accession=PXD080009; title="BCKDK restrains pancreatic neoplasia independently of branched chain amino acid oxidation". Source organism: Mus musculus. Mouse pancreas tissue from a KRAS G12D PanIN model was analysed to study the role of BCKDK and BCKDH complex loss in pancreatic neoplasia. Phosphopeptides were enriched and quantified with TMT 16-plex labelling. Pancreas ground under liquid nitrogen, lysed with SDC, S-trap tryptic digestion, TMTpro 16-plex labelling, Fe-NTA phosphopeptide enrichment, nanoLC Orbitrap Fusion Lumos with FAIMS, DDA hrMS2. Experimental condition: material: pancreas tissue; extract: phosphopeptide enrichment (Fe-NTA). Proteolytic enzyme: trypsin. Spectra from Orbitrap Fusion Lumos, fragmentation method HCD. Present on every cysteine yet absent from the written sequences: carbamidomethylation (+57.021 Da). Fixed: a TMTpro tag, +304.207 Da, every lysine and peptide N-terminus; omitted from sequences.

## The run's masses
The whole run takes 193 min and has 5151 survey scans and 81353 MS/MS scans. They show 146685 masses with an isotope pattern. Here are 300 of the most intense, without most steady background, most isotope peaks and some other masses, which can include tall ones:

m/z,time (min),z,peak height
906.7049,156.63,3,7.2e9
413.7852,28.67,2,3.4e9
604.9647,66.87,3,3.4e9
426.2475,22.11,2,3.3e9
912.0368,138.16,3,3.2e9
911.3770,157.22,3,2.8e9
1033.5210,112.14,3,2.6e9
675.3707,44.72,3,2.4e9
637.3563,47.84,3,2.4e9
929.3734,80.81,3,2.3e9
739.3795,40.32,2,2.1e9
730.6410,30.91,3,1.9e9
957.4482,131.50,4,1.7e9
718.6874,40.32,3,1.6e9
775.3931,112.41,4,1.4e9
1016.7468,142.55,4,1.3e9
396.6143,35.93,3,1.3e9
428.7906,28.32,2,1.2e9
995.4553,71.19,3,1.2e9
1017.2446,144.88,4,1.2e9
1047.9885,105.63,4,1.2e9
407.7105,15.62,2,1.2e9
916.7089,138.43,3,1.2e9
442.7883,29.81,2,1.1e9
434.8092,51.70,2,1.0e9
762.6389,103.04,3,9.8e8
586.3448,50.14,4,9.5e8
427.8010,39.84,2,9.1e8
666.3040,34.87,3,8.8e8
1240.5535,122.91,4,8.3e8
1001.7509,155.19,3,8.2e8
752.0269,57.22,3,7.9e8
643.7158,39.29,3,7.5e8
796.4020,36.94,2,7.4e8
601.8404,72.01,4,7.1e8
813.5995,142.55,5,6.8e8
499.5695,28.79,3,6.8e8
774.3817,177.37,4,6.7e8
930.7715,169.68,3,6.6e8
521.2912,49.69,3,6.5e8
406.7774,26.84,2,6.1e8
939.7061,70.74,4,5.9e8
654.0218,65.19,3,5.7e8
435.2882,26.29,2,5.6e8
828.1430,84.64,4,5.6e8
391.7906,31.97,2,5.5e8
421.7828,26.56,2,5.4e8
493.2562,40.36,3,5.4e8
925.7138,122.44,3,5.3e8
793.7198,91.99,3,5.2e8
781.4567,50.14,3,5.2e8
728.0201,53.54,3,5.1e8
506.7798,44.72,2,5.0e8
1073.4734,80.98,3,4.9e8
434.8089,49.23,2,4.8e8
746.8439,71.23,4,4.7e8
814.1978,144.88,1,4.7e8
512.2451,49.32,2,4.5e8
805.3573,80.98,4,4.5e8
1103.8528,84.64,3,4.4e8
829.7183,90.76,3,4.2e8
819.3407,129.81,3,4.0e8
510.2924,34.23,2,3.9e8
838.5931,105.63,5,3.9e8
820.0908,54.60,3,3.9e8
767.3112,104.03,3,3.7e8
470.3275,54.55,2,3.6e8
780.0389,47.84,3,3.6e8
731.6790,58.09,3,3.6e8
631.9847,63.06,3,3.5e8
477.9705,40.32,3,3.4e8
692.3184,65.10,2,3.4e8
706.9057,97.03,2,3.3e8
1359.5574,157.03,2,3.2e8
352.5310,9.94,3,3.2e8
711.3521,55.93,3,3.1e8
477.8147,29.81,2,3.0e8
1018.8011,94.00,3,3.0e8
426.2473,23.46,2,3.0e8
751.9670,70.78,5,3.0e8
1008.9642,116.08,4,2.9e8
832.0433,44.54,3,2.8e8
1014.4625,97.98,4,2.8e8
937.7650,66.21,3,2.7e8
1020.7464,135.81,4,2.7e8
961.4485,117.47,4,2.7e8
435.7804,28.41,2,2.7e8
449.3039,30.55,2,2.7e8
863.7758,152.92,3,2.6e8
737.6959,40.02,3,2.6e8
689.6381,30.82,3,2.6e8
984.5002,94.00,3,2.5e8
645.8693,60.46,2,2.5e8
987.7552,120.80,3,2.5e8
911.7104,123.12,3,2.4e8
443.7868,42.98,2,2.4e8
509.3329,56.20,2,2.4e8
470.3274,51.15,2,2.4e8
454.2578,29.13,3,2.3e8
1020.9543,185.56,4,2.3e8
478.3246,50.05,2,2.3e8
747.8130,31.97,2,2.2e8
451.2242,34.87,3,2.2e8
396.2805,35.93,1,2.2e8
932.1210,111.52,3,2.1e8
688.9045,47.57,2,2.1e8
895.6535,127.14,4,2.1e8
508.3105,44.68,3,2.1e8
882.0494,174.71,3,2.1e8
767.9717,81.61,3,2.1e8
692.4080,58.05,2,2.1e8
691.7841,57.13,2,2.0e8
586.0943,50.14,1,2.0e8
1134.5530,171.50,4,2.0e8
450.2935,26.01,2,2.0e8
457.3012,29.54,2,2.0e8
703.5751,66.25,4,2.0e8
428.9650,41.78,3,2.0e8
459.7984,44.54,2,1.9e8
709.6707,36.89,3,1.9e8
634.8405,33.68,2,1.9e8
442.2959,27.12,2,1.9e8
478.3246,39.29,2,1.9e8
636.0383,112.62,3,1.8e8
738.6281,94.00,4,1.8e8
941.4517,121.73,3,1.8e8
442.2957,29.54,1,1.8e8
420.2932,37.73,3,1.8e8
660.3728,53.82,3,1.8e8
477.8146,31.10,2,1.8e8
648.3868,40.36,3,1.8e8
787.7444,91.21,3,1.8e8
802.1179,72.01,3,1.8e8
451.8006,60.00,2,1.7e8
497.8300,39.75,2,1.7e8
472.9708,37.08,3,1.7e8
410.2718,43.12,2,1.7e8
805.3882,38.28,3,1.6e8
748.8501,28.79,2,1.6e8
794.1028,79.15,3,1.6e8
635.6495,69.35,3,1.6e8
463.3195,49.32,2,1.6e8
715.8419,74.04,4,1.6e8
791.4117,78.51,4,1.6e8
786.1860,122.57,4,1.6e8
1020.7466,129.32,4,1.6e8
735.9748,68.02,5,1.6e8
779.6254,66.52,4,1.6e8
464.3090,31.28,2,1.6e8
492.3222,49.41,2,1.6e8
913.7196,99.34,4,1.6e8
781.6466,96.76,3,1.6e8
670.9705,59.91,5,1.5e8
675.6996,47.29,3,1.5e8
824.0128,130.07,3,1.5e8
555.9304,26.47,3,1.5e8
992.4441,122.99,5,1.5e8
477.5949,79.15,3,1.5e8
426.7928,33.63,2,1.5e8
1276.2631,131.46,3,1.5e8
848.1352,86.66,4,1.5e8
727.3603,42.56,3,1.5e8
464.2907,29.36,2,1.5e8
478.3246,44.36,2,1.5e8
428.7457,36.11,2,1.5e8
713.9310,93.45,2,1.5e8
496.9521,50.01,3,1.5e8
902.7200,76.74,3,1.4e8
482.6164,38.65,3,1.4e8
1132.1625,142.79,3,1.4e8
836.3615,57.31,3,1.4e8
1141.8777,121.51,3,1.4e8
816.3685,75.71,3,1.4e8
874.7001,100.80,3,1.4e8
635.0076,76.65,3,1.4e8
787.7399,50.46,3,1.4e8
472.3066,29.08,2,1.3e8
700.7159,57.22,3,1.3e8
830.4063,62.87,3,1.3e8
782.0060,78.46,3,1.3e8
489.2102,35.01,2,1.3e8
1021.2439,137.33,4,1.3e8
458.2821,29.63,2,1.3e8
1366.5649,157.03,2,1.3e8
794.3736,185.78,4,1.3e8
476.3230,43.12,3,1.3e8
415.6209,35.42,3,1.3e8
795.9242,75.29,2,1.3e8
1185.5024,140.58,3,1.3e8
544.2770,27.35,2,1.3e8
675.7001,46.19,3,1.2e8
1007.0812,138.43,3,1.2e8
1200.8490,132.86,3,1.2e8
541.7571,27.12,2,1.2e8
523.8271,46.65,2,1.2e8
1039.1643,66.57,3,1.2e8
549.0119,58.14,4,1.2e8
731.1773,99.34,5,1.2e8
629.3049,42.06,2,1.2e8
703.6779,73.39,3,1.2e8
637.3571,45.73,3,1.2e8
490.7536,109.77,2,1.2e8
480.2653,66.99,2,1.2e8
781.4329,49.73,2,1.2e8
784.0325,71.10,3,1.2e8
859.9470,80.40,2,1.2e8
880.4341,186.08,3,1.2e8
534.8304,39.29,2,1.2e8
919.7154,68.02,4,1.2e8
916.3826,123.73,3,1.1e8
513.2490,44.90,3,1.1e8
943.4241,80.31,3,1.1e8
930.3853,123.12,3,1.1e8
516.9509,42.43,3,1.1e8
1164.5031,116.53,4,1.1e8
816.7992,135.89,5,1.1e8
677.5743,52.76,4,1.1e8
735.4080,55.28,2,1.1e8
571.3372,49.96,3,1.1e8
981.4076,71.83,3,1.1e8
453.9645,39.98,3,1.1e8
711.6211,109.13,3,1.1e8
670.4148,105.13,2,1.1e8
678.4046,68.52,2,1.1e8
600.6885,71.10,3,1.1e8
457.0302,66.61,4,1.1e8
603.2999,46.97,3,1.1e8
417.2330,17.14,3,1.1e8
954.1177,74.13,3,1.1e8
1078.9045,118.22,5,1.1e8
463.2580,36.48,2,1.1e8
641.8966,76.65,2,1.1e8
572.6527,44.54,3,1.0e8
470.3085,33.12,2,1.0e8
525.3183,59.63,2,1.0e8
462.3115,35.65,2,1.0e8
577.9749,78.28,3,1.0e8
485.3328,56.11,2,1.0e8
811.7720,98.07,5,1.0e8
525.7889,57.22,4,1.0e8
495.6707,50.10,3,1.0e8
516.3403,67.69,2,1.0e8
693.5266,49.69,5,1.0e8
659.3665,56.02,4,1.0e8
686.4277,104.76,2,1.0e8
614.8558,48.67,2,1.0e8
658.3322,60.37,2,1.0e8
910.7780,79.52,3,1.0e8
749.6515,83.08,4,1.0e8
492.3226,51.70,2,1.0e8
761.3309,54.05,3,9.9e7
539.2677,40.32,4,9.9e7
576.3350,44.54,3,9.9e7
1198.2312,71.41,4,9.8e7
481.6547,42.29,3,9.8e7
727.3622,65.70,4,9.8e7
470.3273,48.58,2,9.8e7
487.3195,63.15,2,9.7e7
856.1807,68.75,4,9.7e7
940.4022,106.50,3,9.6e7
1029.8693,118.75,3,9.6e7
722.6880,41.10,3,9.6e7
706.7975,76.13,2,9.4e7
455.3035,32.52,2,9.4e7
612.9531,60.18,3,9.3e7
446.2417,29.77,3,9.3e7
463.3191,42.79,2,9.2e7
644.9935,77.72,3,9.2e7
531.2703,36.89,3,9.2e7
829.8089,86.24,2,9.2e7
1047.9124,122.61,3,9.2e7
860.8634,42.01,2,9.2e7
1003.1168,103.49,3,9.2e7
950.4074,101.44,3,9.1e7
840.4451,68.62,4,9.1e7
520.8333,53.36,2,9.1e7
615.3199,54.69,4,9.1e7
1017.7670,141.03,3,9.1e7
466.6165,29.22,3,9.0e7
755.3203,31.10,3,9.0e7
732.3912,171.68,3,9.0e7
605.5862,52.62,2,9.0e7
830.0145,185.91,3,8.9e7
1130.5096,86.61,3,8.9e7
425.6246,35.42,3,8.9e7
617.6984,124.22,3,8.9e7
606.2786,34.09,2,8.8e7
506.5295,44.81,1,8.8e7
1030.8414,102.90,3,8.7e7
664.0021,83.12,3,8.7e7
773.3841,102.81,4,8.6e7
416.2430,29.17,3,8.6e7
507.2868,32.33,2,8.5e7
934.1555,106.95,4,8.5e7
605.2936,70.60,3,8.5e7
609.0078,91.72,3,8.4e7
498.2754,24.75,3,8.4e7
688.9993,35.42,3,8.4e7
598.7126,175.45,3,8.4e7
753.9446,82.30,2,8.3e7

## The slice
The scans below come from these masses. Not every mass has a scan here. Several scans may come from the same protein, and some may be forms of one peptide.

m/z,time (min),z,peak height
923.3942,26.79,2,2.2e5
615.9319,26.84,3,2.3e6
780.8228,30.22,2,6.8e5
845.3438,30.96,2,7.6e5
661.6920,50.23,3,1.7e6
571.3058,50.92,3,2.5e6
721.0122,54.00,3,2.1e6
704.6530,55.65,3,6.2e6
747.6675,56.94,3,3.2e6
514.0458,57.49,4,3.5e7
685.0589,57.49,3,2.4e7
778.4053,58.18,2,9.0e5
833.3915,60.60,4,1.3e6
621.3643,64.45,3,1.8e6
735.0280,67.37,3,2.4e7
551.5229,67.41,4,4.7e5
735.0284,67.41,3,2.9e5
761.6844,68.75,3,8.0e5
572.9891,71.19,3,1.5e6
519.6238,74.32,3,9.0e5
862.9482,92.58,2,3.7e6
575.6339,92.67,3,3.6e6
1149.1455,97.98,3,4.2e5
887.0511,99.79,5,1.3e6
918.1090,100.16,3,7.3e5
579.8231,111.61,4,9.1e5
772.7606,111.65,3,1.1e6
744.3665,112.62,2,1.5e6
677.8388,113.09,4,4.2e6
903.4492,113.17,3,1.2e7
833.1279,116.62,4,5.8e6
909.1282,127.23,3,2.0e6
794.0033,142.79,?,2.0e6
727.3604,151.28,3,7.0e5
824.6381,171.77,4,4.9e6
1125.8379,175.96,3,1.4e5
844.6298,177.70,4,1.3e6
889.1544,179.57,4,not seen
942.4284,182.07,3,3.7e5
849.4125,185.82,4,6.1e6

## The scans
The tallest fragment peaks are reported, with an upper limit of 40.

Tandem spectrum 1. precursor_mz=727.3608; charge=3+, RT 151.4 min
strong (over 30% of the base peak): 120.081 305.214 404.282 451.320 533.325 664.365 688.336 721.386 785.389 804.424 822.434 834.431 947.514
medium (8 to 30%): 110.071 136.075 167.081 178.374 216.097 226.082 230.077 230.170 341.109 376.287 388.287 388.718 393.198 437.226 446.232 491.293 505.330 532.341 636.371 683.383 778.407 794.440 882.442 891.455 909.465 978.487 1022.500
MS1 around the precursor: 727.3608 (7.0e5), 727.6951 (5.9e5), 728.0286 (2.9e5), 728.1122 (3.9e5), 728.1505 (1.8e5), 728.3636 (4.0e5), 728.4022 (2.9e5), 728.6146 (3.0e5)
First choice: WLDDLLAS[+79.9663]PPPNSGSAR, probability 90%
Protein: 182 kDa tankyrase-1-binding protein (Tnks1bp1, P58871)
Ions assigned: 688.336 (y7) | 785.389 (y8) | 393.198 (y8^2) | 882.442 (y9) | 491.293 (b1) | 834.431 (b4) | 947.514 (b5) | 1022.500 (y11-H3PO4) | 216.097 (GSA internal) | 305.214 (intact tag)

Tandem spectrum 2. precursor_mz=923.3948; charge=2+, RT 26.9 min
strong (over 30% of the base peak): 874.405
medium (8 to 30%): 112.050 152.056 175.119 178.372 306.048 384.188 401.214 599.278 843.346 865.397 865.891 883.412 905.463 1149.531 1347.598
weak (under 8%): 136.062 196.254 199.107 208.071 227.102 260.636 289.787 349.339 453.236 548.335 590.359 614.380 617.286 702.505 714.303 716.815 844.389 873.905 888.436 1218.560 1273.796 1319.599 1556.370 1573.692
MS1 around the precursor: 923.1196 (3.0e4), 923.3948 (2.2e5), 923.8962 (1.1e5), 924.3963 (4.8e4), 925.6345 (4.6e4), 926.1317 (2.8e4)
First choice: EREADEDS[+79.9663]EPER, probability 99%
Protein: Ubiquitin carboxyl-terminal hydrolase 39 (Usp39, Q3TIX9)
Ions assigned: 175.119 (y1) | 401.214 (y3) | 590.359 (b2) | 905.463 (b5) | 1149.531 (b7) | 384.188 (y3-NH3) | 599.278 (y5-H3PO4) | 714.303 (y6-H3PO4) | 843.346 (y7-H3PO4) | 888.436 (b5-NH3) | 1218.560 (b8-H3PO4) | 1347.598 (b9-H3PO4) | 1573.692 (b11-H3PO4) | 874.405 (p-H3PO4^2) | 199.107 (EP-CO internal) | 227.102 (EP internal)

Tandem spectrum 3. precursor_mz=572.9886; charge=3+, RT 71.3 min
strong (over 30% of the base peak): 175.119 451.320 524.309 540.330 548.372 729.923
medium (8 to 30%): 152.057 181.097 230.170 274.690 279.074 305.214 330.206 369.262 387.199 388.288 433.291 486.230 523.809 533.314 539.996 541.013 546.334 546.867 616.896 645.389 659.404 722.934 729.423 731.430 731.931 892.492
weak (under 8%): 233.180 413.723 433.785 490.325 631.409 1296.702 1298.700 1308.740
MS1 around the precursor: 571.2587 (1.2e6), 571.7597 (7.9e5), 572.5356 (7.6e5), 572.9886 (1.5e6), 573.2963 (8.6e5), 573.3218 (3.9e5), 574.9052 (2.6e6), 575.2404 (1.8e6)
First choice: KEILAS[+79.9663]PDR, probability 99%
Protein: 182 kDa tankyrase-1-binding protein (Tnks1bp1, P58871)
Ions assigned: 175.119 (y1) | 387.199 (y3) | 369.262 (b1^2) | 433.785 (b2^2) | 490.325 (b3^2) | 546.867 (b4^2) | 616.896 (b6-H3PO4^2) | 722.934 (b8-H3PO4^2) | 540.330 (p-H3PO4^3) | 305.214 (intact tag)

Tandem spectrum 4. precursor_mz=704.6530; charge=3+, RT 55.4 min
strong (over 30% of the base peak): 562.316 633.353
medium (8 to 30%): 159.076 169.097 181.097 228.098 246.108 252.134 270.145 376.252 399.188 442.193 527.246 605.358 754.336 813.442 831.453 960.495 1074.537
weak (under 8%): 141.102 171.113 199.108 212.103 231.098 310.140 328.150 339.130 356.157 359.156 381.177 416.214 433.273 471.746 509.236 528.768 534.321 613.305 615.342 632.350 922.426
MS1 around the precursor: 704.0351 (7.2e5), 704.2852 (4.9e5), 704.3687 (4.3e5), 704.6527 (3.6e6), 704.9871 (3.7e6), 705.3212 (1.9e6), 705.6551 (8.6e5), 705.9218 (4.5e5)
First choice: AGEAPTENPAPATEQSS[+79.9663]A, probability 60%; alternatively AGEAPTENPAPATEQS[+79.9663]SA, probability 30%; alternatively AGEAPTENPAPAT[+79.9663]EQSSA, probability 5%
Protein: Y-box-binding protein 3 (Ybx3, Q9JKB3)
Ions assigned (top candidate): 376.252 (b1) | 433.273 (b2) | 562.316 (b3) | 633.353 (b4) | 831.453 (b6) | 960.495 (b7) | 1074.537 (b8) | 159.076 (y2-H3PO4) | 246.108 (y3-H3PO4) | 615.342 (b4-H2O) | 813.442 (b6-H2O) | 534.321 (a3) | 605.358 (a4) | 141.102 (AP-CO internal) | 169.097 (AP internal) | 171.113 (PT-CO internal) | 181.097 (PT-H2O internal) | 199.108 (PT internal) | 212.103 (NP internal) | 231.098 (TE internal) | 252.134 (APT-H2O internal) | 270.145 (APT internal) | 310.140 (PTE-H2O internal) | 328.150 (PTE internal) | 359.156 (TEQ internal) | 399.188 (EAPT internal) | 442.193 (PTEN internal) | 527.246 (PATEQ internal)

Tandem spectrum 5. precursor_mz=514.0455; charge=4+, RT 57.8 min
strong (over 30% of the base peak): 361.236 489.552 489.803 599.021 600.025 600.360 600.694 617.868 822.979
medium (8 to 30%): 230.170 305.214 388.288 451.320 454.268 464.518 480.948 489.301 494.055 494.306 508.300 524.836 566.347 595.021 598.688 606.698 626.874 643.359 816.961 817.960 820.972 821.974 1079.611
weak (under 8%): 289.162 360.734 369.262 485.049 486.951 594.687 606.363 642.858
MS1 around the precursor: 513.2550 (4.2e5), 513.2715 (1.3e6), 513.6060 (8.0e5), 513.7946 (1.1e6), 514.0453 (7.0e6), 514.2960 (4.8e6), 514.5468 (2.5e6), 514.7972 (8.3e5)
First choice: KLS[+79.9663]EADNRK, probability 99%
Protein: Translocon-associated protein subunit gamma (Ssr3, Q9DCF9)
Ions assigned: 451.320 (y1) | 361.236 (y3^2) | 454.268 (y5^2) | 369.262 (b1^2) | 524.836 (b4-H3PO4^2) | 617.868 (b6-H3PO4^2) | 489.552 (p-H3PO4^4) | 305.214 (intact tag) | 489.803 (p-H3PO4^4 M+1)

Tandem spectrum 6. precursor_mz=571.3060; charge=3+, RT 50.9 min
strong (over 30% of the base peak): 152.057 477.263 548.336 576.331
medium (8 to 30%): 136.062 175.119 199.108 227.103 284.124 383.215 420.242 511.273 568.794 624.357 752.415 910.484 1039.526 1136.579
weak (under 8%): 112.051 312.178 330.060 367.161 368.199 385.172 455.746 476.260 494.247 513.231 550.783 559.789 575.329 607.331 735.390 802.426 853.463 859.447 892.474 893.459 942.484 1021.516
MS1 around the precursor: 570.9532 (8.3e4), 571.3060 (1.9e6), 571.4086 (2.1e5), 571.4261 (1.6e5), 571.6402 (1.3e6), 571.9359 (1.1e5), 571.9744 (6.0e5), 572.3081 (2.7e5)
First choice: DGVPEGTQLQAHR, probability 99%
Protein: Y-box-binding protein 3 (Ybx3, Q9JKB3)
Ions assigned: 175.119 (y1) | 312.178 (y2) | 383.215 (y3) | 511.273 (y4) | 624.357 (y5) | 752.415 (y6) | 853.463 (y7) | 910.484 (y8) | 455.746 (y8^2) | 1039.526 (y9) | 1136.579 (y10) | 568.794 (y10^2) | 420.242 (b1) | 477.263 (b2) | 576.331 (b3) | 802.426 (b5) | 859.447 (b6) | 494.247 (y4-NH3) | 607.331 (y5-NH3) | 735.390 (y6-NH3) | 368.199 (y6-NH3^2) | 892.474 (y8-H2O) | 893.459 (y8-NH3) | 1021.516 (y9-H2O) | 559.789 (y10-H2O^2) | 942.484 (b7-H2O) | 548.336 (a3) | 199.108 (PE-CO internal) | 227.103 (PE internal) | 284.124 (PEG internal) | 385.172 (PEGT internal) | 513.231 (PEGTQ internal)

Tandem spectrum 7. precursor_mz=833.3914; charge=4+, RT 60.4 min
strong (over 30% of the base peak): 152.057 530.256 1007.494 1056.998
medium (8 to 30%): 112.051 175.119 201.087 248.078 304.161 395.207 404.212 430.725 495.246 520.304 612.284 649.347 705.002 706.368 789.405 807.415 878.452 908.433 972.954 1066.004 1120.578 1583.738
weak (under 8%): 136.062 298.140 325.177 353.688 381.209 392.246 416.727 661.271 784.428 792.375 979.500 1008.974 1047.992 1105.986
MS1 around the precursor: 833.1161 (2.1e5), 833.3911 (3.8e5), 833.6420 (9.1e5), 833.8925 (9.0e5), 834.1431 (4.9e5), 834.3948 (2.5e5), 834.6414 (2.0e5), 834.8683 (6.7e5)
First choice: SQEGTAEIPAECQEEHSKT[+79.9663]PEER, probability 70%; alternatively SQEGTAEIPAECQEEHS[+79.9663]KTPEER, probability 25%
Protein: 182 kDa tankyrase-1-binding protein (Tnks1bp1, P58871)
Ions assigned (top candidate): 175.119 (y1) | 304.161 (y2) | 530.256 (y4) | 1105.986 (y15^2) | 392.246 (b1) | 520.304 (b2) | 649.347 (b3) | 706.368 (b4) | 807.415 (b5) | 878.452 (b6) | 1007.494 (b7) | 1120.578 (b8) | 908.433 (y12-H3PO4^2) | 972.954 (y13-H3PO4^2) | 1056.998 (y15-H3PO4^2) | 789.405 (b5-H2O) | 979.500 (a7) | 201.087 (AE internal) | 298.140 (PAE internal)

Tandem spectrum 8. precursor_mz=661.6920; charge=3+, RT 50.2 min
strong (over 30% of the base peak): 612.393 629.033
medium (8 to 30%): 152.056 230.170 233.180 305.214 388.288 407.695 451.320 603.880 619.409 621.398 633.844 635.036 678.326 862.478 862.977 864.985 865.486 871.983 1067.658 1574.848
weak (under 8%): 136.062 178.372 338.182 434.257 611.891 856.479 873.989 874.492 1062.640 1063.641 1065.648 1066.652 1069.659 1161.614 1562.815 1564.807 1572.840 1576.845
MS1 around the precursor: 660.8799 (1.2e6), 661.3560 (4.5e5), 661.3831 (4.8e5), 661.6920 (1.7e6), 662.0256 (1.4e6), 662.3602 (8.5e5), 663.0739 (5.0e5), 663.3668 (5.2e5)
First choice: EEDSKS[+79.9663]PAK, probability 90%; alternatively EEDS[+79.9663]KSPAK, probability 5%
Protein: 182 kDa tankyrase-1-binding protein (Tnks1bp1, P58871)
Ions assigned (top candidate): 451.320 (y1) | 619.409 (y3) | 434.257 (b1) | 678.326 (b3) | 633.844 (b6-H3PO4^2) | 629.033 (p-H3PO4^3) | 305.214 (intact tag)

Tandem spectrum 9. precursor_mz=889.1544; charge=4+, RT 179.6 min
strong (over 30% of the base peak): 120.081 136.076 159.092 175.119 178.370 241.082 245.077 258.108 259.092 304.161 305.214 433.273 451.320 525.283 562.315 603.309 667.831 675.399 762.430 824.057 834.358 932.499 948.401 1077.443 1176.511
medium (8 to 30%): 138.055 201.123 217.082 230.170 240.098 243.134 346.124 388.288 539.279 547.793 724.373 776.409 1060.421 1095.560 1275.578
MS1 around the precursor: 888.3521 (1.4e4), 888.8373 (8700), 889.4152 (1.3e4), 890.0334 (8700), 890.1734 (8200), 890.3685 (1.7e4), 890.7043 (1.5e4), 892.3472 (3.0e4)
First choice: QELST[+79.9663]SYQELSEELEQVVENSEQADER, probability 40%; alternatively QELSTS[+79.9663]YQELSEELEQVVENSEQADER, probability 35%; alternatively QELSTSYQELS[+79.9663]EELEQVVENSEQADER, probability 15%
Protein: Proton-activated chloride channel (Pacc1, Q9D771)
Ions assigned (top candidate): 175.119 (y1) | 304.161 (y2) | 834.358 (y7) | 948.401 (y8) | 1077.443 (y9) | 1176.511 (y10) | 1275.578 (y11) | 433.273 (b1) | 562.315 (b2) | 675.399 (b3) | 762.430 (b4) | 1060.421 (y9-NH3) | 932.499 (b6-H3PO4) | 1095.560 (b7-H3PO4) | 201.123 (LS internal) | 217.082 (SE internal) | 240.098 (QE-H2O internal) | 241.082 (EE-H2O internal) | 243.134 (EL internal) | 245.077 (DE internal) | 258.108 (QE internal) | 259.092 (EE internal) | 346.124 (SEE internal) | 136.076 (Imm-Y) | 305.214 (intact tag)

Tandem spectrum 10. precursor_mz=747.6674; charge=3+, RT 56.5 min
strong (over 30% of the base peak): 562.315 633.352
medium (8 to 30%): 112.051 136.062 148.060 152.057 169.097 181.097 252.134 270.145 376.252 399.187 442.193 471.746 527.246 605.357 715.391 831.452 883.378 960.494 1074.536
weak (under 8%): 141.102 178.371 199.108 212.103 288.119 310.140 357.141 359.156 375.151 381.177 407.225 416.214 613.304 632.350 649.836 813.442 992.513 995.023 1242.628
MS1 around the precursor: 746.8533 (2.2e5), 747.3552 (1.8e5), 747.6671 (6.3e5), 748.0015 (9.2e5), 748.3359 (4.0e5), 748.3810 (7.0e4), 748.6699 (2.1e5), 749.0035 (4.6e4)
First choice: AGEAPTENPAPATEQSS[+79.9663]AE, probability 65%; alternatively AGEAPTENPAPATEQS[+79.9663]SAE, probability 25%; alternatively AGEAPTENPAPAT[+79.9663]EQSSAE, probability 10%
Protein: Y-box-binding protein 3 (Ybx3, Q9JKB3)
Ions assigned (top candidate): 148.060 (y1) | 376.252 (b1) | 562.315 (b3) | 633.352 (b4) | 831.452 (b6) | 960.494 (b7) | 1074.536 (b8) | 1242.628 (b10) | 288.119 (y3-H3PO4) | 375.151 (y4-H3PO4) | 813.442 (b6-H2O) | 605.357 (a4) | 141.102 (AP-CO internal) | 169.097 (AP internal) | 181.097 (PT-H2O internal) | 199.108 (PT internal) | 212.103 (NP internal) | 252.134 (APT-H2O internal) | 270.145 (APT internal) | 359.156 (TEQ internal) | 399.187 (EAPT internal) | 442.193 (PTEN internal) | 527.246 (PATEQ internal)

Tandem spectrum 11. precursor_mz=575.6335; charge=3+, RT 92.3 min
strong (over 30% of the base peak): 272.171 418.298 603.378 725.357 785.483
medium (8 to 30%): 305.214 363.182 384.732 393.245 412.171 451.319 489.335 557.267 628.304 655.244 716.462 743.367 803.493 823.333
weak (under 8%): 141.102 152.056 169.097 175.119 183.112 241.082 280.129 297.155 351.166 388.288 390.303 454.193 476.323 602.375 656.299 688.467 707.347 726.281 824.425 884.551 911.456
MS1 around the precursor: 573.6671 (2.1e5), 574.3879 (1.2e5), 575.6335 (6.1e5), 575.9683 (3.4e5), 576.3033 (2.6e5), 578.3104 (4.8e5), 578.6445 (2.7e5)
First choice: LANISVPASES[+79.9663]PR, probability 98%
Protein: 182 kDa tankyrase-1-binding protein (Tnks1bp1, P58871)
Ions assigned: 175.119 (y1) | 272.171 (y2) | 655.244 (y5) | 726.281 (y6) | 823.333 (y7) | 412.171 (y7^2) | 418.298 (b1) | 489.335 (b2) | 603.378 (b3) | 716.462 (b4) | 803.493 (b5) | 557.267 (y5-H3PO4) | 628.304 (y6-H3PO4) | 725.357 (y7-H3PO4) | 363.182 (y7-H3PO4^2) | 824.425 (y8-H3PO4) | 911.456 (y9-H3PO4) | 785.483 (b5-H2O) | 884.551 (b6-H2O) | 390.303 (a1) | 688.467 (a4) | 141.102 (PA-CO internal) | 169.097 (PA internal) | 305.214 (intact tag)

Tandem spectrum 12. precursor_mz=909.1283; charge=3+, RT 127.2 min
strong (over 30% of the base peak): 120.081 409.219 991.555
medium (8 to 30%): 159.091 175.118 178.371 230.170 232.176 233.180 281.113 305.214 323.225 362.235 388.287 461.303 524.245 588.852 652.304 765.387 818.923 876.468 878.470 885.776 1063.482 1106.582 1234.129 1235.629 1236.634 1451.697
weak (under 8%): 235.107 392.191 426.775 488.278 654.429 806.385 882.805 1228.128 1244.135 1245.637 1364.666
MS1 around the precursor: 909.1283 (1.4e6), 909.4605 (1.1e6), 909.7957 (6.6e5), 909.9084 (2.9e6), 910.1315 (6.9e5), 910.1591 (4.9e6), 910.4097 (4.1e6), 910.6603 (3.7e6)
First choice: GGS[+79.9663]KQQSEEDLLLQDFSR, probability 99%
Protein: Translocon-associated protein subunit gamma (Ssr3, Q9DCF9)
Ions assigned: 175.118 (y1) | 409.219 (y3) | 524.245 (y4) | 652.304 (y5) | 765.387 (y6) | 878.470 (y7) | 991.555 (y8) | 1106.582 (y9) | 1235.629 (y10) | 1364.666 (y11) | 1451.697 (y12) | 362.235 (b1) | 392.191 (y3-NH3) | 488.278 (b3-H3PO4) | 588.852 (b6-H3PO4^2) | 818.923 (b10-H3PO4^2) | 876.468 (p-H3PO4^3) | 235.107 (FS internal) | 120.081 (Imm-F) | 305.214 (intact tag) | 1236.634 (y10 M+1)

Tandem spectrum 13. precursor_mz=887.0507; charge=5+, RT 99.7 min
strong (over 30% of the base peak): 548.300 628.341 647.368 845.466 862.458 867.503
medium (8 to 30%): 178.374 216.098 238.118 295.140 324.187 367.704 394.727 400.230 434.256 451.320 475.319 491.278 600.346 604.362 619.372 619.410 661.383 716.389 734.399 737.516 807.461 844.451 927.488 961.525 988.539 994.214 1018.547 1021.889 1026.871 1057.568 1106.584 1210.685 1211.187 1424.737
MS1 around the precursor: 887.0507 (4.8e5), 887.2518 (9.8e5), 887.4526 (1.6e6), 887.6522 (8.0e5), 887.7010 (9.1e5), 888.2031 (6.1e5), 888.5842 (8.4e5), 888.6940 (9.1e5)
First choice: GEGVSQVGPGT[+79.9663]PPAPES[+79.9663]PRKPISGVQGNDPGISLPQR, probability 80%
Protein: 182 kDa tankyrase-1-binding protein (Tnks1bp1, P58871), if the peptide is right
Ions assigned: 400.230 (y3) | 600.346 (y5) | 867.503 (y8) | 434.256 (y8^2) | 1210.685 (y20^2) | 807.461 (y20^3) | 1026.871 (y26^3) | 491.278 (b2) | 548.300 (b3) | 647.368 (b4) | 734.399 (b5) | 862.458 (b6) | 961.525 (b7) | 1018.547 (b8) | 716.389 (b5-H2O) | 844.451 (b6-H2O) | 619.372 (a4) | 216.098 (SQ internal) | 1211.187 (y20^2 M+1)

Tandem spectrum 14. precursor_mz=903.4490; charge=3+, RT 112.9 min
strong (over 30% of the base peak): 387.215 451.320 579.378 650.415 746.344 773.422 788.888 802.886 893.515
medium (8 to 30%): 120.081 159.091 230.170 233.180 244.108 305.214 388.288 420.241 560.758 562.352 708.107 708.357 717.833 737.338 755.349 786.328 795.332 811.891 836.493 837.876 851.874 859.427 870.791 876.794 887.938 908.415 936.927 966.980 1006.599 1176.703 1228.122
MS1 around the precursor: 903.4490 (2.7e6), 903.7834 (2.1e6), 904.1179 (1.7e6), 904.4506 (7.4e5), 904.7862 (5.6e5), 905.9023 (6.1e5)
First choice: DRQS[+79.9663]PSTCSEGLLGWAQK, probability 98%
Protein: 182 kDa tankyrase-1-binding protein (Tnks1bp1, P58871)
Ions assigned: 451.320 (y1) | 579.378 (y2) | 650.415 (y3) | 836.493 (y4) | 893.515 (y5) | 1006.599 (y6) | 1176.703 (y8) | 420.241 (b1) | 795.332 (b11^2) | 851.874 (b12^2) | 908.415 (b13^2) | 936.927 (b14^2) | 562.352 (y2-NH3) | 773.422 (b4-H3PO4) | 387.215 (b4-H3PO4^2) | 717.833 (b10-H3PO4^2) | 746.344 (b11-H3PO4^2) | 786.328 (b11-H2O^2) | 802.886 (b12-H3PO4^2) | 859.427 (b13-H3PO4^2) | 887.938 (b14-H3PO4^2) | 870.791 (p-H3PO4^3) | 244.108 (GW internal) | 159.091 (Imm-W) | 305.214 (intact tag)

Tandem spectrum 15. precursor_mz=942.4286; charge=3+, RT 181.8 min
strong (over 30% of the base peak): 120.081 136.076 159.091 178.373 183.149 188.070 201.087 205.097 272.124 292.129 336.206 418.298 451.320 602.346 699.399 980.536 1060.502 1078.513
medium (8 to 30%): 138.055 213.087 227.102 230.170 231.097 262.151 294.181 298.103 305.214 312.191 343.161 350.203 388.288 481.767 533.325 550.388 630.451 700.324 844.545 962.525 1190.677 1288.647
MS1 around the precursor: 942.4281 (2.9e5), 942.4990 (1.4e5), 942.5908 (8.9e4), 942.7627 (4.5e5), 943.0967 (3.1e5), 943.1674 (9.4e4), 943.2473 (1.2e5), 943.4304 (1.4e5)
First choice: LDS[+79.9663]PPPSPITEASEAAEAAEADSW, probability 90%
Protein: 182 kDa tankyrase-1-binding protein (Tnks1bp1, P58871)
Ions assigned: 205.097 (y1) | 292.129 (y2) | 418.298 (b1) | 533.325 (b2) | 700.324 (b3) | 1078.513 (b7) | 1288.647 (b9) | 602.346 (b3-H3PO4) | 699.399 (b4-H3PO4) | 980.536 (b7-H3PO4) | 1060.502 (b7-H2O) | 1190.677 (b9-H3PO4) | 201.087 (EA internal) | 213.087 (TE-H2O internal) | 231.097 (TE internal) | 272.124 (EAA internal) | 294.181 (PIT-H2O internal) | 312.191 (PIT internal) | 343.161 (AAEA internal) | 159.091 (Imm-W) | 305.214 (intact tag)

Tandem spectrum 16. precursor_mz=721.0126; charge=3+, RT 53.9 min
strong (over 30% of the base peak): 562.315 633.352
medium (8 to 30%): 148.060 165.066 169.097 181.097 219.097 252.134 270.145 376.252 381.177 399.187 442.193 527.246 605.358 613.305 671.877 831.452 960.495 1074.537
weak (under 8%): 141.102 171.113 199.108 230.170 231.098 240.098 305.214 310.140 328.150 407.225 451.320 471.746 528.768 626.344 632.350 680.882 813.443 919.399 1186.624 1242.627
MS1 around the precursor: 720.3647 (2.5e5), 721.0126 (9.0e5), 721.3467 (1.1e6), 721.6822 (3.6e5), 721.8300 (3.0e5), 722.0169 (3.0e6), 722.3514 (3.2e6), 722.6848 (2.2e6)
First choice: AGEAPTENPAPATEQSSAE, probability 99%
Protein: Y-box-binding protein 3 (Ybx3, Q9JKB3)
Ions assigned: 148.060 (y1) | 219.097 (y2) | 919.399 (y9) | 376.252 (b1) | 562.315 (b3) | 633.352 (b4) | 831.452 (b6) | 960.495 (b7) | 1074.537 (b8) | 1242.627 (b10) | 813.443 (b6-H2O) | 605.358 (a4) | 141.102 (AP-CO internal) | 169.097 (AP internal) | 171.113 (PT-CO internal) | 181.097 (PT-H2O internal) | 199.108 (PT internal) | 231.098 (TE internal) | 252.134 (APT-H2O internal) | 270.145 (APT internal) | 310.140 (PTE-H2O internal) | 328.150 (PTE internal) | 399.187 (EAPT internal) | 442.193 (PTEN internal) | 527.246 (PATEQ internal) | 305.214 (intact tag)

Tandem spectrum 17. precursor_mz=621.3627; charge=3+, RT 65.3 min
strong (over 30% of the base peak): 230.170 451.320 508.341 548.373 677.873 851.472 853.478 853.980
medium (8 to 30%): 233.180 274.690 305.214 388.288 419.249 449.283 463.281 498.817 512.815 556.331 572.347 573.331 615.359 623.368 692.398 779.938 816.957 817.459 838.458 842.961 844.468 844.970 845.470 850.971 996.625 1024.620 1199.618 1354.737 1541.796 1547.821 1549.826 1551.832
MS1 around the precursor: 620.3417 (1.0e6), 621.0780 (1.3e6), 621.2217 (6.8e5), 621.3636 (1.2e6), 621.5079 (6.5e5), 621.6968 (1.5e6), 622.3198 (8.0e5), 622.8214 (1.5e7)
First choice: S[-18.0106]RPLNAVSQDGK, probability 80%
Protein: Y-box-binding protein 3 (Ybx3, Q9JKB3), if the peptide is right
Ions assigned: 451.320 (y1) | 508.341 (y2) | 623.368 (y3) | 838.458 (y5) | 463.281 (b6^2) | 1024.620 (b7) | 512.815 (b7^2) | 556.331 (b8^2) | 1354.737 (b10) | 677.873 (b10^2) | 419.249 (b5-NH3^2) | 996.625 (a7) | 615.359 (p-H2O^3) | 305.214 (intact tag)

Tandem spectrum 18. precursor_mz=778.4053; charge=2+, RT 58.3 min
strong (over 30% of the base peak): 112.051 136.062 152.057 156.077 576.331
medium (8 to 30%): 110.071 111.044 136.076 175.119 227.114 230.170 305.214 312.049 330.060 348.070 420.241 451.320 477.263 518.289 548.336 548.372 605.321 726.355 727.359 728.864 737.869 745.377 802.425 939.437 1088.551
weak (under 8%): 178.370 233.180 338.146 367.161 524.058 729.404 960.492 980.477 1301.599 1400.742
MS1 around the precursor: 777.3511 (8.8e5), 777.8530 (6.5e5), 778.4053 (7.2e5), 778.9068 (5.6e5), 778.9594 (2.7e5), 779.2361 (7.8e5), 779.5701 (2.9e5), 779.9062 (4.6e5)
Relative to scan 6, the neutral mass is about 156.10 Da lighter. Recurring here: that scan's b1, b2, b3 and b5. Shifted by that mass: scan 6's y2 to 156.077 (y1 here), y3 to 227.114 (y2 here), y10 to 980.477 (y9 here).
First choice: DGVPEGTQLQAH, probability 99%
Protein: Y-box-binding protein 3 (Ybx3, Q9JKB3)
Ions assigned: 156.077 (y1) | 227.114 (y2) | 980.477 (y9) | 420.241 (b1) | 477.263 (b2) | 576.331 (b3) | 802.425 (b5) | 960.492 (b7) | 1088.551 (b8) | 1400.742 (b11) | 338.146 (y3-NH3) | 548.336 (a3) | 110.071 (Imm-H) | 305.214 (intact tag)

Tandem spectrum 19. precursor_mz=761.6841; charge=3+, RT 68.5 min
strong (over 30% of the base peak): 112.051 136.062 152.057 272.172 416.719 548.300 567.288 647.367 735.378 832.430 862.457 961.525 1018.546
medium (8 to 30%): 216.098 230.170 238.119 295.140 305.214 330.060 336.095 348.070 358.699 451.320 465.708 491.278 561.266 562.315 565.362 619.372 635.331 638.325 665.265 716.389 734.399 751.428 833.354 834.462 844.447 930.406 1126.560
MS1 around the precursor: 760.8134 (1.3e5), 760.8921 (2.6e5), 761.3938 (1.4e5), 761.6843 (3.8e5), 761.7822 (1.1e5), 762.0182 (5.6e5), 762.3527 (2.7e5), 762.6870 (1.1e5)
First choice: GEGVSQVGPGT[+79.9663]PPAPES[+79.9663]PR, probability 99%
Protein: 182 kDa tankyrase-1-binding protein (Tnks1bp1, P58871)
Ions assigned: 272.172 (y2) | 665.265 (y5) | 833.354 (y7) | 930.406 (y8) | 465.708 (y8^2) | 491.278 (b2) | 548.300 (b3) | 647.367 (b4) | 734.399 (b5) | 862.457 (b6) | 961.525 (b7) | 1018.546 (b8) | 567.288 (y5-H3PO4) | 638.325 (y6-H3PO4) | 735.378 (y7-H3PO4) | 832.430 (y8-H3PO4) | 416.719 (y8-H3PO4^2) | 716.389 (b5-H2O) | 844.447 (b6-H2O) | 619.372 (a4) | 834.462 (a6) | 216.098 (SQ internal) | 336.095 (PGT[+79.9663] internal) | 305.214 (intact tag)

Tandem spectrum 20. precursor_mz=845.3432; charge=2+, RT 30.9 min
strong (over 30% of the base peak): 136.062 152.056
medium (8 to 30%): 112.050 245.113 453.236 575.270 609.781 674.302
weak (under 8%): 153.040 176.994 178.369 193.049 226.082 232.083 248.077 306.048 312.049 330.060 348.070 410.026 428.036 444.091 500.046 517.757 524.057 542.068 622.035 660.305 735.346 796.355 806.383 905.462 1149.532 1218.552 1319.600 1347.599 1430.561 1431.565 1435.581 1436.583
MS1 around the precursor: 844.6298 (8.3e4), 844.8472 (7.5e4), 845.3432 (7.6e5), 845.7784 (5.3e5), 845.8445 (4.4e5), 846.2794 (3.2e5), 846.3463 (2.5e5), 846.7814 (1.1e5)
Compared with scan 2, this peptide measures about 156.10 Da lighter. Recurring here: scan 2's b5 and b7. Moved by the same mass: scan 2's y3 to 245.113 (y2 here).
First choice: EREADEDS[+79.9663]EPE, probability 99%
Protein: Ubiquitin carboxyl-terminal hydrolase 39 (Usp39, Q3TIX9)
Ions assigned: 245.113 (y2) | 905.462 (b5) | 453.236 (b5^2) | 517.757 (b6^2) | 1149.532 (b7) | 575.270 (b7^2) | 1218.552 (b8-H3PO4) | 609.781 (b8-H3PO4^2) | 1347.599 (b9-H3PO4) | 674.302 (b9-H3PO4^2) | 796.355 (p-H3PO4^2)

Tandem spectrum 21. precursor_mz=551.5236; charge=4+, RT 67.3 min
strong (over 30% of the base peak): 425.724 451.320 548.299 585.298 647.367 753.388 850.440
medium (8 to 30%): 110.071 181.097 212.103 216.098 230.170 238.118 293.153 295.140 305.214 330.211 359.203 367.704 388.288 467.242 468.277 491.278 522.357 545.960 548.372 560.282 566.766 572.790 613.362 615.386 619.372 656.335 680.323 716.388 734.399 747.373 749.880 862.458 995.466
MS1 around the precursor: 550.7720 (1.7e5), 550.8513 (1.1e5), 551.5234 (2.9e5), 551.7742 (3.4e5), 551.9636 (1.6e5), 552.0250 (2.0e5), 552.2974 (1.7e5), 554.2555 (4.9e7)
Compared with scan 19, the neutral mass is about 79.97 Da lighter. Shared peaks include that scan's b2, b3, b4, b5 and b6. Shifted by that mass, divided by the ion's charge: scan 19's y5 to 585.298, y7 to 753.388, y8 to 850.440, y8^2 to 425.724.
First choice: GEGVSQVGPGT[+79.9663]PPAPESPR, probability 99%
Protein: 182 kDa tankyrase-1-binding protein (Tnks1bp1, P58871)
Ions assigned: 359.203 (y3) | 585.298 (y5) | 293.153 (y5^2) | 656.335 (y6) | 753.388 (y7) | 850.440 (y8) | 425.724 (y8^2) | 491.278 (b2) | 548.299 (b3) | 647.367 (b4) | 734.399 (b5) | 862.458 (b6) | 467.242 (y9-H3PO4^2) | 572.790 (y12-H3PO4^2) | 716.388 (b5-H2O) | 619.372 (a4) | 212.103 (GPG internal) | 216.098 (SQ internal) | 305.214 (intact tag)

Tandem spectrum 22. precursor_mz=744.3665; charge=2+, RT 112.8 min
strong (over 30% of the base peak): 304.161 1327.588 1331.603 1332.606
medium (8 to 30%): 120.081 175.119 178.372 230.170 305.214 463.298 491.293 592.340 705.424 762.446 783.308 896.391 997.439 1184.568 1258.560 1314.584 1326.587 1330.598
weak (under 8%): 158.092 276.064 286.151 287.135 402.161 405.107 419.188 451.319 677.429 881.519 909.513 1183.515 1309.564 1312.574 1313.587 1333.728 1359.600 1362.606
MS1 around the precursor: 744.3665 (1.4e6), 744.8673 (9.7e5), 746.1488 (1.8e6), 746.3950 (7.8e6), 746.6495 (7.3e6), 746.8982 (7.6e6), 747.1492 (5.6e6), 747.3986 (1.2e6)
First choice: WTLGFCDER, probability 99%
Protein: 6-phosphogluconolactonase (Pgls, Q9CQ60)
Ions assigned: 175.119 (y1) | 304.161 (y2) | 419.188 (y3) | 783.308 (y6) | 896.391 (y7) | 997.439 (y8) | 491.293 (b1) | 592.340 (b2) | 705.424 (b3) | 762.446 (b4) | 909.513 (b5) | 1184.568 (b7) | 158.092 (y1-NH3) | 286.151 (y2-H2O) | 287.135 (y2-NH3) | 402.161 (y3-NH3) | 463.298 (a1) | 677.429 (a3) | 881.519 (a5) | 276.064 (CD internal) | 405.107 (CDE internal) | 120.081 (Imm-F) | 305.214 (intact tag)

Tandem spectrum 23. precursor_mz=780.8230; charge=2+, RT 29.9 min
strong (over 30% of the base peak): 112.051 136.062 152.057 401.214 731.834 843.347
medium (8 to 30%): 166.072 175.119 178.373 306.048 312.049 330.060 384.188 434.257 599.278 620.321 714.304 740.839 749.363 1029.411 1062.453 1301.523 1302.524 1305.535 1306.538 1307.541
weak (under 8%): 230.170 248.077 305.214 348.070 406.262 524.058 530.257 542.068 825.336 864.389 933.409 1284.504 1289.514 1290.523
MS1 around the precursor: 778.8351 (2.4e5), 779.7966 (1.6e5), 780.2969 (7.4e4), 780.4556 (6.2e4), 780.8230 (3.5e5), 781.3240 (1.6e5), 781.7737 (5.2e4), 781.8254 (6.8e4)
Against scan 2, the neutral mass is about 285.14 Da lighter. The peaks in common include that scan's y1 and y3. Shifted by that mass: scan 2's b5 to 620.321 (b3 here), b7 to 864.389 (b5 here).
First choice: EADEDS[+79.9663]EPER, probability 99%
Protein: Ubiquitin carboxyl-terminal hydrolase 39 (Usp39, Q3TIX9)
Ions assigned: 175.119 (y1) | 401.214 (y3) | 530.257 (y4) | 434.257 (b1) | 620.321 (b3) | 749.363 (b4) | 864.389 (b5) | 384.188 (y3-NH3) | 599.278 (y5-H3PO4) | 714.304 (y6-H3PO4) | 843.347 (y7-H3PO4) | 1029.411 (y9-H3PO4) | 933.409 (b6-H3PO4) | 1062.453 (b7-H3PO4) | 406.262 (a1) | 731.834 (p-H3PO4^2) | 305.214 (intact tag)

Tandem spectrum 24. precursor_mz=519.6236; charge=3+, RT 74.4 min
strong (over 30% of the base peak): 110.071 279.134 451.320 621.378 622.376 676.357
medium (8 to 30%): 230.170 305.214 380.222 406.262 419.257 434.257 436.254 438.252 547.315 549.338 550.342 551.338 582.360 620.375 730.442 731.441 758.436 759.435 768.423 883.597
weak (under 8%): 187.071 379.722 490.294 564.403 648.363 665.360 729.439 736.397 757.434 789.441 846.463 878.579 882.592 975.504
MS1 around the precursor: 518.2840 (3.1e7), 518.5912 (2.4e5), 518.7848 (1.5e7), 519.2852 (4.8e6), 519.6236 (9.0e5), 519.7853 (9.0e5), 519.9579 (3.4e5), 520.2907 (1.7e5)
First choice: NAGEIGEMK, probability 99%
Protein: a variant or close relative of Y-box-binding protein 3 (Ybx3, Q9JKB3)
Ions assigned: 451.320 (y1) | 582.360 (y2) | 768.423 (y4) | 419.257 (b1) | 490.294 (b2) | 547.315 (b3) | 676.357 (b4) | 789.441 (b5) | 846.463 (b6) | 975.504 (b7) | 648.363 (a4) | 305.214 (intact tag)

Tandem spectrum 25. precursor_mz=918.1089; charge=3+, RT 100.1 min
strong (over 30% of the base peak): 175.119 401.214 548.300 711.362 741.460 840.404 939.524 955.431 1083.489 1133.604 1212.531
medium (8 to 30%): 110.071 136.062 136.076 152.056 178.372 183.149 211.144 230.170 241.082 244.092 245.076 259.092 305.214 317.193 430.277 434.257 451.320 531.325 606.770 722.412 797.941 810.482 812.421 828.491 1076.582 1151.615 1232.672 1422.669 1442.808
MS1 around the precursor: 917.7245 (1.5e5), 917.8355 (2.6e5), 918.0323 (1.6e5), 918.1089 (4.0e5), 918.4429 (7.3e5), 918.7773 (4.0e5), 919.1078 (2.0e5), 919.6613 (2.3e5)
First choice: ENYEDQEPLVGHES[+79.9663]PITLAAR, probability 99%
Protein: 182 kDa tankyrase-1-binding protein (Tnks1bp1, P58871)
Ions assigned: 175.119 (y1) | 317.193 (y3) | 430.277 (y4) | 531.325 (y5) | 741.460 (y7) | 434.257 (b1) | 548.300 (b2) | 711.362 (b3) | 840.404 (b4) | 955.431 (b5) | 1083.489 (b6) | 1212.531 (b7) | 1422.669 (b9) | 810.482 (y8-H3PO4) | 939.524 (y9-H3PO4) | 1076.582 (y10-H3PO4) | 1133.604 (y11-H3PO4) | 1232.672 (y12-H3PO4) | 1442.808 (y14-H3PO4) | 183.149 (PL-CO internal) | 211.144 (PL internal) | 244.092 (DQ internal) | 245.076 (ED internal) | 110.071 (Imm-H) | 136.076 (Imm-Y) | 305.214 (intact tag)

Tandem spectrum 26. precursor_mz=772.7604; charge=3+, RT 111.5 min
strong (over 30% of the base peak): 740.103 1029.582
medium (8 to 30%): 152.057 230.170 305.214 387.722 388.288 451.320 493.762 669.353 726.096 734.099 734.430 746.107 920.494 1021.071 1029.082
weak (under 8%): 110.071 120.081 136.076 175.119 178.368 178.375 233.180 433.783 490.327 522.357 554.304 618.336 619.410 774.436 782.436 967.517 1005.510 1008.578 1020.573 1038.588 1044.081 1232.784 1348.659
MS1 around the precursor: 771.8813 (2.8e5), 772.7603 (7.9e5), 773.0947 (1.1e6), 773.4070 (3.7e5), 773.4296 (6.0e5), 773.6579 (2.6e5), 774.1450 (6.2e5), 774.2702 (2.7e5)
Against scan 3, this peptide measures about 599.32 Da heavier. The peaks in common include that scan's b2^2, b3^2 and y1.
First choice: KEILAS[+79.9663]PDRLWGSR, probability 90%
Protein: 182 kDa tankyrase-1-binding protein (Tnks1bp1, P58871)
Ions assigned: 175.119 (y1) | 618.336 (y5) | 774.436 (y6) | 387.722 (y6^2) | 493.762 (y8^2) | 433.783 (b2^2) | 490.327 (b3^2) | 1232.784 (b6-H3PO4) | 740.103 (p-H3PO4^3) | 305.214 (intact tag)

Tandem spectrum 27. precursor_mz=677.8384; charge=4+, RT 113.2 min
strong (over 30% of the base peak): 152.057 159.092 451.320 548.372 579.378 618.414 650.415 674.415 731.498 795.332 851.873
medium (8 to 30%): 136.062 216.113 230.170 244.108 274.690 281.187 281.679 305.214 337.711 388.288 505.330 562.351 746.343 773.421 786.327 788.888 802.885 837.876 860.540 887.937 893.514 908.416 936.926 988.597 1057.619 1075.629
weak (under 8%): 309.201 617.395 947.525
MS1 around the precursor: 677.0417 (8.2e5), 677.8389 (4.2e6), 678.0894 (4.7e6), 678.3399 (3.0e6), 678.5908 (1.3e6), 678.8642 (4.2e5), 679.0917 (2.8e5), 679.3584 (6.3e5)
The same neutral mass as scan 14, in a different charge state and at about the same time. Shared peaks include scan 14's b11^2, b12^2, b13^2, b14^2, y1, y2, y3 and y5.
First choice: DRQS[+79.9663]PSTCSEGLLGWAQK, probability 60%; alternatively DRQSPSTCS[+79.9663]EGLLGWAQK, probability 10%; alternatively DRQSPS[+79.9663]TCSEGLLGWAQK, probability 10%; alternatively DRQSPST[+79.9663]CSEGLLGWAQK, probability 5%
Protein: 182 kDa tankyrase-1-binding protein (Tnks1bp1, P58871)
Ions assigned (top candidate): 451.320 (y1) | 579.378 (y2) | 650.415 (y3) | 893.514 (y5) | 795.332 (b11^2) | 851.873 (b12^2) | 908.416 (b13^2) | 936.926 (b14^2) | 562.351 (y2-NH3) | 281.679 (y2-NH3^2) | 773.421 (b4-H3PO4) | 746.343 (b11-H3PO4^2) | 786.327 (b11-H2O^2) | 802.885 (b12-H3PO4^2) | 887.937 (b14-H3PO4^2) | 216.113 (GW-CO internal) | 244.108 (GW internal) | 159.092 (Imm-W) | 305.214 (intact tag)

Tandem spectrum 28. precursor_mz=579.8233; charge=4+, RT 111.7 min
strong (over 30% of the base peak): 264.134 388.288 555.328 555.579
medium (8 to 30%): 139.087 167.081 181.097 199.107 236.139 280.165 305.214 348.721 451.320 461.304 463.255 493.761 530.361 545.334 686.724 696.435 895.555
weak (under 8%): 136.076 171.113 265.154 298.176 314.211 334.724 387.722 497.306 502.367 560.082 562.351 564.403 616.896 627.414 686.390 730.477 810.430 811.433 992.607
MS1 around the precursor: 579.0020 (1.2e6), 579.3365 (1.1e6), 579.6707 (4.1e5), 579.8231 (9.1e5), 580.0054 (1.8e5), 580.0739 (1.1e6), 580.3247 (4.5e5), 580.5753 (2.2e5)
First choice: KEILAS[+79.9663]PDRLWGSR, probability 60%
Protein: 182 kDa tankyrase-1-binding protein (Tnks1bp1, P58871), if the peptide is right
Ions assigned: 387.722 (y6^2) | 493.761 (y8^2) | 616.896 (b6-H3PO4^2) | 555.328 (p-H3PO4^4) | 305.214 (intact tag) | 555.579 (p-H3PO4^4 M+1)

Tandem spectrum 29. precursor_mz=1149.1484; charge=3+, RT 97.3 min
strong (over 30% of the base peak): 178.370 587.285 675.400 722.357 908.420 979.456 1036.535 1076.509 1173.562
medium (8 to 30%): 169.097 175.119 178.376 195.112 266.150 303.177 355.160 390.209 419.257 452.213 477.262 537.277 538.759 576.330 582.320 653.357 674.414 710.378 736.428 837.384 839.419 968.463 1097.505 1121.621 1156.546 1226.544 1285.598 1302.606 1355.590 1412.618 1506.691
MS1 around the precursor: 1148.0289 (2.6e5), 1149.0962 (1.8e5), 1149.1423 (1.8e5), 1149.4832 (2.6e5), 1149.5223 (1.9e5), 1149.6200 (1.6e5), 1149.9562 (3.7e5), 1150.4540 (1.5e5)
First choice: NYAGEEEEEGSGS[+79.9663]SEGFEPPAADGQFSGAR, probability 35%; alternatively NYAGEEEEEGSGSS[+79.9663]EGFEPPAADGQFSGAR, probability 35%; alternatively NYAGEEEEEGS[+79.9663]GSSEGFEPPAADGQFSGAR, probability 30%
Protein: Y-box-binding protein 3 (Ybx3, Q9JKB3)
Ions assigned (top candidate): 175.119 (y1) | 303.177 (y3) | 390.209 (y4) | 537.277 (y5) | 722.357 (y7) | 837.384 (y8) | 908.420 (y9) | 979.456 (y10) | 1076.509 (y11) | 538.759 (y11^2) | 1173.562 (y12) | 587.285 (y12^2) | 1302.606 (y13) | 1506.691 (y15) | 419.257 (b1) | 582.320 (b2) | 653.357 (b3) | 710.378 (b4) | 839.419 (b5) | 968.463 (b6) | 1097.505 (b7) | 1226.544 (b8) | 1355.590 (b9) | 1412.618 (b10) | 1156.546 (y12-NH3) | 169.097 (PA internal) | 195.112 (PP internal) | 266.150 (PPA internal) | 355.160 (PAAD internal) | 452.213 (PPAAD internal)

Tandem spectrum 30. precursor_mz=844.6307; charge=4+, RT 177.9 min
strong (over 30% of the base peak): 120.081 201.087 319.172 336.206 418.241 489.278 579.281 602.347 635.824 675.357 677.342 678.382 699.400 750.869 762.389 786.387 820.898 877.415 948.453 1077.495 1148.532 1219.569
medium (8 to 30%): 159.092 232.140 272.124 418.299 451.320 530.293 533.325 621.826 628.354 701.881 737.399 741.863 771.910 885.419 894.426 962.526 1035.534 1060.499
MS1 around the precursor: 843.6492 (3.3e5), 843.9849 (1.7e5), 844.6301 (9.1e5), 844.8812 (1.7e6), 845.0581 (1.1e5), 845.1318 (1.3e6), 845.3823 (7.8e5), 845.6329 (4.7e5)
First choice: LDS[+79.9663]PPPS[+79.9663]PITEASEAAEAAEADSWAVSGR, probability 98%
Protein: 182 kDa tankyrase-1-binding protein (Tnks1bp1, P58871)
Ions assigned: 232.140 (y2) | 319.172 (y3) | 418.241 (y4) | 489.278 (y5) | 675.357 (y6) | 762.389 (y7) | 877.415 (y8) | 948.453 (y9) | 1077.495 (y10) | 1148.532 (y11) | 1219.569 (y12) | 418.299 (b1) | 533.325 (b2) | 894.426 (b5) | 602.347 (b3-H3PO4) | 699.400 (b4-H3PO4) | 1060.499 (b7-H3PO4) | 201.087 (EA internal) | 272.124 (EAA internal) | 159.092 (Imm-W)

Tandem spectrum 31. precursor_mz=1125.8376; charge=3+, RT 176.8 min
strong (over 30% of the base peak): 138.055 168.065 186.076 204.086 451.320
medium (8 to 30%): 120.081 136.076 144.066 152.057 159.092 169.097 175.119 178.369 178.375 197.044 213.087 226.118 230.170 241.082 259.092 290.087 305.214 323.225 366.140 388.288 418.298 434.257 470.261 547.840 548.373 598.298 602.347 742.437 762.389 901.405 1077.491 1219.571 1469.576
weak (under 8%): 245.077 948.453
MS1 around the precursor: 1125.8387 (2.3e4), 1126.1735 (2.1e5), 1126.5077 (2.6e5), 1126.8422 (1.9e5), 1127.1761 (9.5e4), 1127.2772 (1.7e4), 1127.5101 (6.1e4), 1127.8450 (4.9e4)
Same neutral mass as scan 30, in a different charge state. The peaks in common include scan 30's b1, y7, y9, y10 and y12.
First choice: LDS[+79.9663]PPPS[+79.9663]PITEASEAAEAAEADSWAVSGR, probability 65%; alternatively LDS[+79.9663]PPPSPITEAS[+79.9663]EAAEAAEADSWAVSGR, probability 15%; alternatively LDS[+79.9663]PPPSPIT[+79.9663]EASEAAEAAEADSWAVSGR, probability 5%
Protein: 182 kDa tankyrase-1-binding protein (Tnks1bp1, P58871)
Ions assigned (top candidate): 175.119 (y1) | 762.389 (y7) | 948.453 (y9) | 1077.491 (y10) | 1219.571 (y12) | 418.298 (b1) | 602.347 (b3-H3PO4) | 159.092 (Imm-W) | 305.214 (intact tag)

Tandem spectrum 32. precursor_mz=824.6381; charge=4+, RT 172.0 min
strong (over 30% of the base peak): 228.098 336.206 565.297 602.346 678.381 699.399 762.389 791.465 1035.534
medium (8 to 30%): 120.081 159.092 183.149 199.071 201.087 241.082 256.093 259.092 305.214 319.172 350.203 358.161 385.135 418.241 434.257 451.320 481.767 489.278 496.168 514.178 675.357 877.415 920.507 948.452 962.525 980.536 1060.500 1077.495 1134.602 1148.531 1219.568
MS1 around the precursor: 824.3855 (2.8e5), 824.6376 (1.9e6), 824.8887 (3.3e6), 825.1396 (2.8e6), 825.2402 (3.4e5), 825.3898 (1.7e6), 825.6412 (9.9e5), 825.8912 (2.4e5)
Compared with scan 30, this peptide measures about 79.97 Da lighter. Shared peaks include scan 30's y5, y6, y7, y8, y9, y10, y11 and y12.
First choice: LDS[+79.9663]PPPSPITEASEAAEAAEADSWAVSGR, probability 90%
Protein: 182 kDa tankyrase-1-binding protein (Tnks1bp1, P58871)
Ions assigned: 319.172 (y3) | 418.241 (y4) | 489.278 (y5) | 675.357 (y6) | 762.389 (y7) | 877.415 (y8) | 948.452 (y9) | 1077.495 (y10) | 1148.531 (y11) | 1219.568 (y12) | 602.346 (b3-H3PO4) | 699.399 (b4-H3PO4) | 980.536 (b7-H3PO4) | 1060.500 (b7-H2O) | 159.092 (Imm-W) | 305.214 (intact tag)

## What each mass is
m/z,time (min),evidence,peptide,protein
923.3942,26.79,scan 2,EREADEDS[+79.9663]EPER,Usp39
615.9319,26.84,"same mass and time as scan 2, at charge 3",EREADEDS[+79.9663]EPER,Usp39
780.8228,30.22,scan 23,EADEDS[+79.9663]EPER,Usp39
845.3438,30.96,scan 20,EREADEDS[+79.9663]EPE,Usp39
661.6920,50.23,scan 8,EEDSKS[+79.9663]PAK (site uncertain),Tnks1bp1
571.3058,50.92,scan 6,DGVPEGTQLQAHR,Ybx3
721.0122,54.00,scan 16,AGEAPTENPAPATEQSSAE,Ybx3
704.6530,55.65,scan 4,AGEAPTENPAPATEQSS[+79.9663]A (site uncertain),Ybx3
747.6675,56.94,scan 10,AGEAPTENPAPATEQSS[+79.9663]AE (site uncertain),Ybx3
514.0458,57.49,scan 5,KLS[+79.9663]EADNRK,Ssr3
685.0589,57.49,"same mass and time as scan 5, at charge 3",KLS[+79.9663]EADNRK,Ssr3
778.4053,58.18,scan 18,DGVPEGTQLQAH,Ybx3
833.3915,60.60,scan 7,SQEGTAEIPAECQEEHSKT[+79.9663]PEER (site uncertain),Tnks1bp1
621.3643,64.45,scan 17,S[-18.0106]RPLNAVSQDGK (uncertain),"Ybx3, if the peptide is right"
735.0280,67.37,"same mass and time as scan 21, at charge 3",GEGVSQVGPGT[+79.9663]PPAPESPR,Tnks1bp1
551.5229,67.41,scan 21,GEGVSQVGPGT[+79.9663]PPAPESPR,Tnks1bp1
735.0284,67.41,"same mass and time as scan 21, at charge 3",GEGVSQVGPGT[+79.9663]PPAPESPR,Tnks1bp1
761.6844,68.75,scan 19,GEGVSQVGPGT[+79.9663]PPAPES[+79.9663]PR,Tnks1bp1
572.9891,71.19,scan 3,KEILAS[+79.9663]PDR,Tnks1bp1
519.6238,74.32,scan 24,NAGEIGEMK,a variant or close relative of Ybx3
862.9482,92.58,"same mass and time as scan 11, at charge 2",LANISVPASES[+79.9663]PR,Tnks1bp1
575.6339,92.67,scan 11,LANISVPASES[+79.9663]PR,Tnks1bp1
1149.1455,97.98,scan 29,NYAGEEEEEGSGS[+79.9663]SEGFEPPAADGQFSGAR (site uncertain),Ybx3
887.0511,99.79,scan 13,GEGVSQVGPGT[+79.9663]PPAPES[+79.9663]PRKPISGVQGNDPGISLPQR (uncertain),"Tnks1bp1, if the peptide is right"
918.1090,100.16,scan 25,ENYEDQEPLVGHES[+79.9663]PITLAAR,Tnks1bp1
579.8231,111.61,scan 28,KEILAS[+79.9663]PDRLWGSR (uncertain),"Tnks1bp1, if the peptide is right"
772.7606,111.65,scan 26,KEILAS[+79.9663]PDRLWGSR,Tnks1bp1
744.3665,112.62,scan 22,WTLGFCDER,Pgls
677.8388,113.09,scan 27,DRQS[+79.9663]PSTCSEGLLGWAQK (site uncertain),Tnks1bp1
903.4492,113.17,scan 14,DRQS[+79.9663]PSTCSEGLLGWAQK,Tnks1bp1
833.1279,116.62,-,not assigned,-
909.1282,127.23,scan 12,GGS[+79.9663]KQQSEEDLLLQDFSR,Ssr3
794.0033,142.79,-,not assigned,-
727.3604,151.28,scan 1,WLDDLLAS[+79.9663]PPPNSGSAR,Tnks1bp1
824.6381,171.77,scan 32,LDS[+79.9663]PPPSPITEASEAAEAAEADSWAVSGR,Tnks1bp1
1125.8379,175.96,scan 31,LDS[+79.9663]PPPS[+79.9663]PITEASEAAEAAEADSWAVSGR (site uncertain),Tnks1bp1
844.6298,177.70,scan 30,LDS[+79.9663]PPPS[+79.9663]PITEASEAAEAAEADSWAVSGR,Tnks1bp1
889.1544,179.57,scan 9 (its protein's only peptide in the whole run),QELST[+79.9663]SYQELSEELEQVVENSEQADER (site uncertain),Pacc1 (rests on one peptide)
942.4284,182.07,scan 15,LDS[+79.9663]PPPSPITEASEAAEAAEADSW,Tnks1bp1
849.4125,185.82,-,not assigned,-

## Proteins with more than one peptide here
- Scans 1, 3, 7, 8, 11, 14, 15, 19, 21, 25, 26, 27, 30, 31 and 32: 11 peptides of 182 kDa tankyrase-1-binding protein (Tnks1bp1, P58871). These scans cover residues 173-186, 209-217, 220-242, 290-302, 494-541, 589-609, 685-701 and 710-727 of its 1720 residues. Scans 13 and 28 may belong here too.
- Scans 2, 20 and 23: 3 peptides of Ubiquitin carboxyl-terminal hydrolase 39 (Usp39, Q3TIX9). These scans cover residues 74-85 of its 564 residues.
- Scans 4, 6, 10, 16, 18, 24 and 29: 6 peptides of Y-box-binding protein 3 (Ybx3, Q9JKB3) or of its close relatives. Scan 17 may belong here too.
- Scans 5 and 12: 2 peptides of Translocon-associated protein subunit gamma (Ssr3, Q9DCF9). These scans cover residues 5-22 and 103-111 of its 185 residues.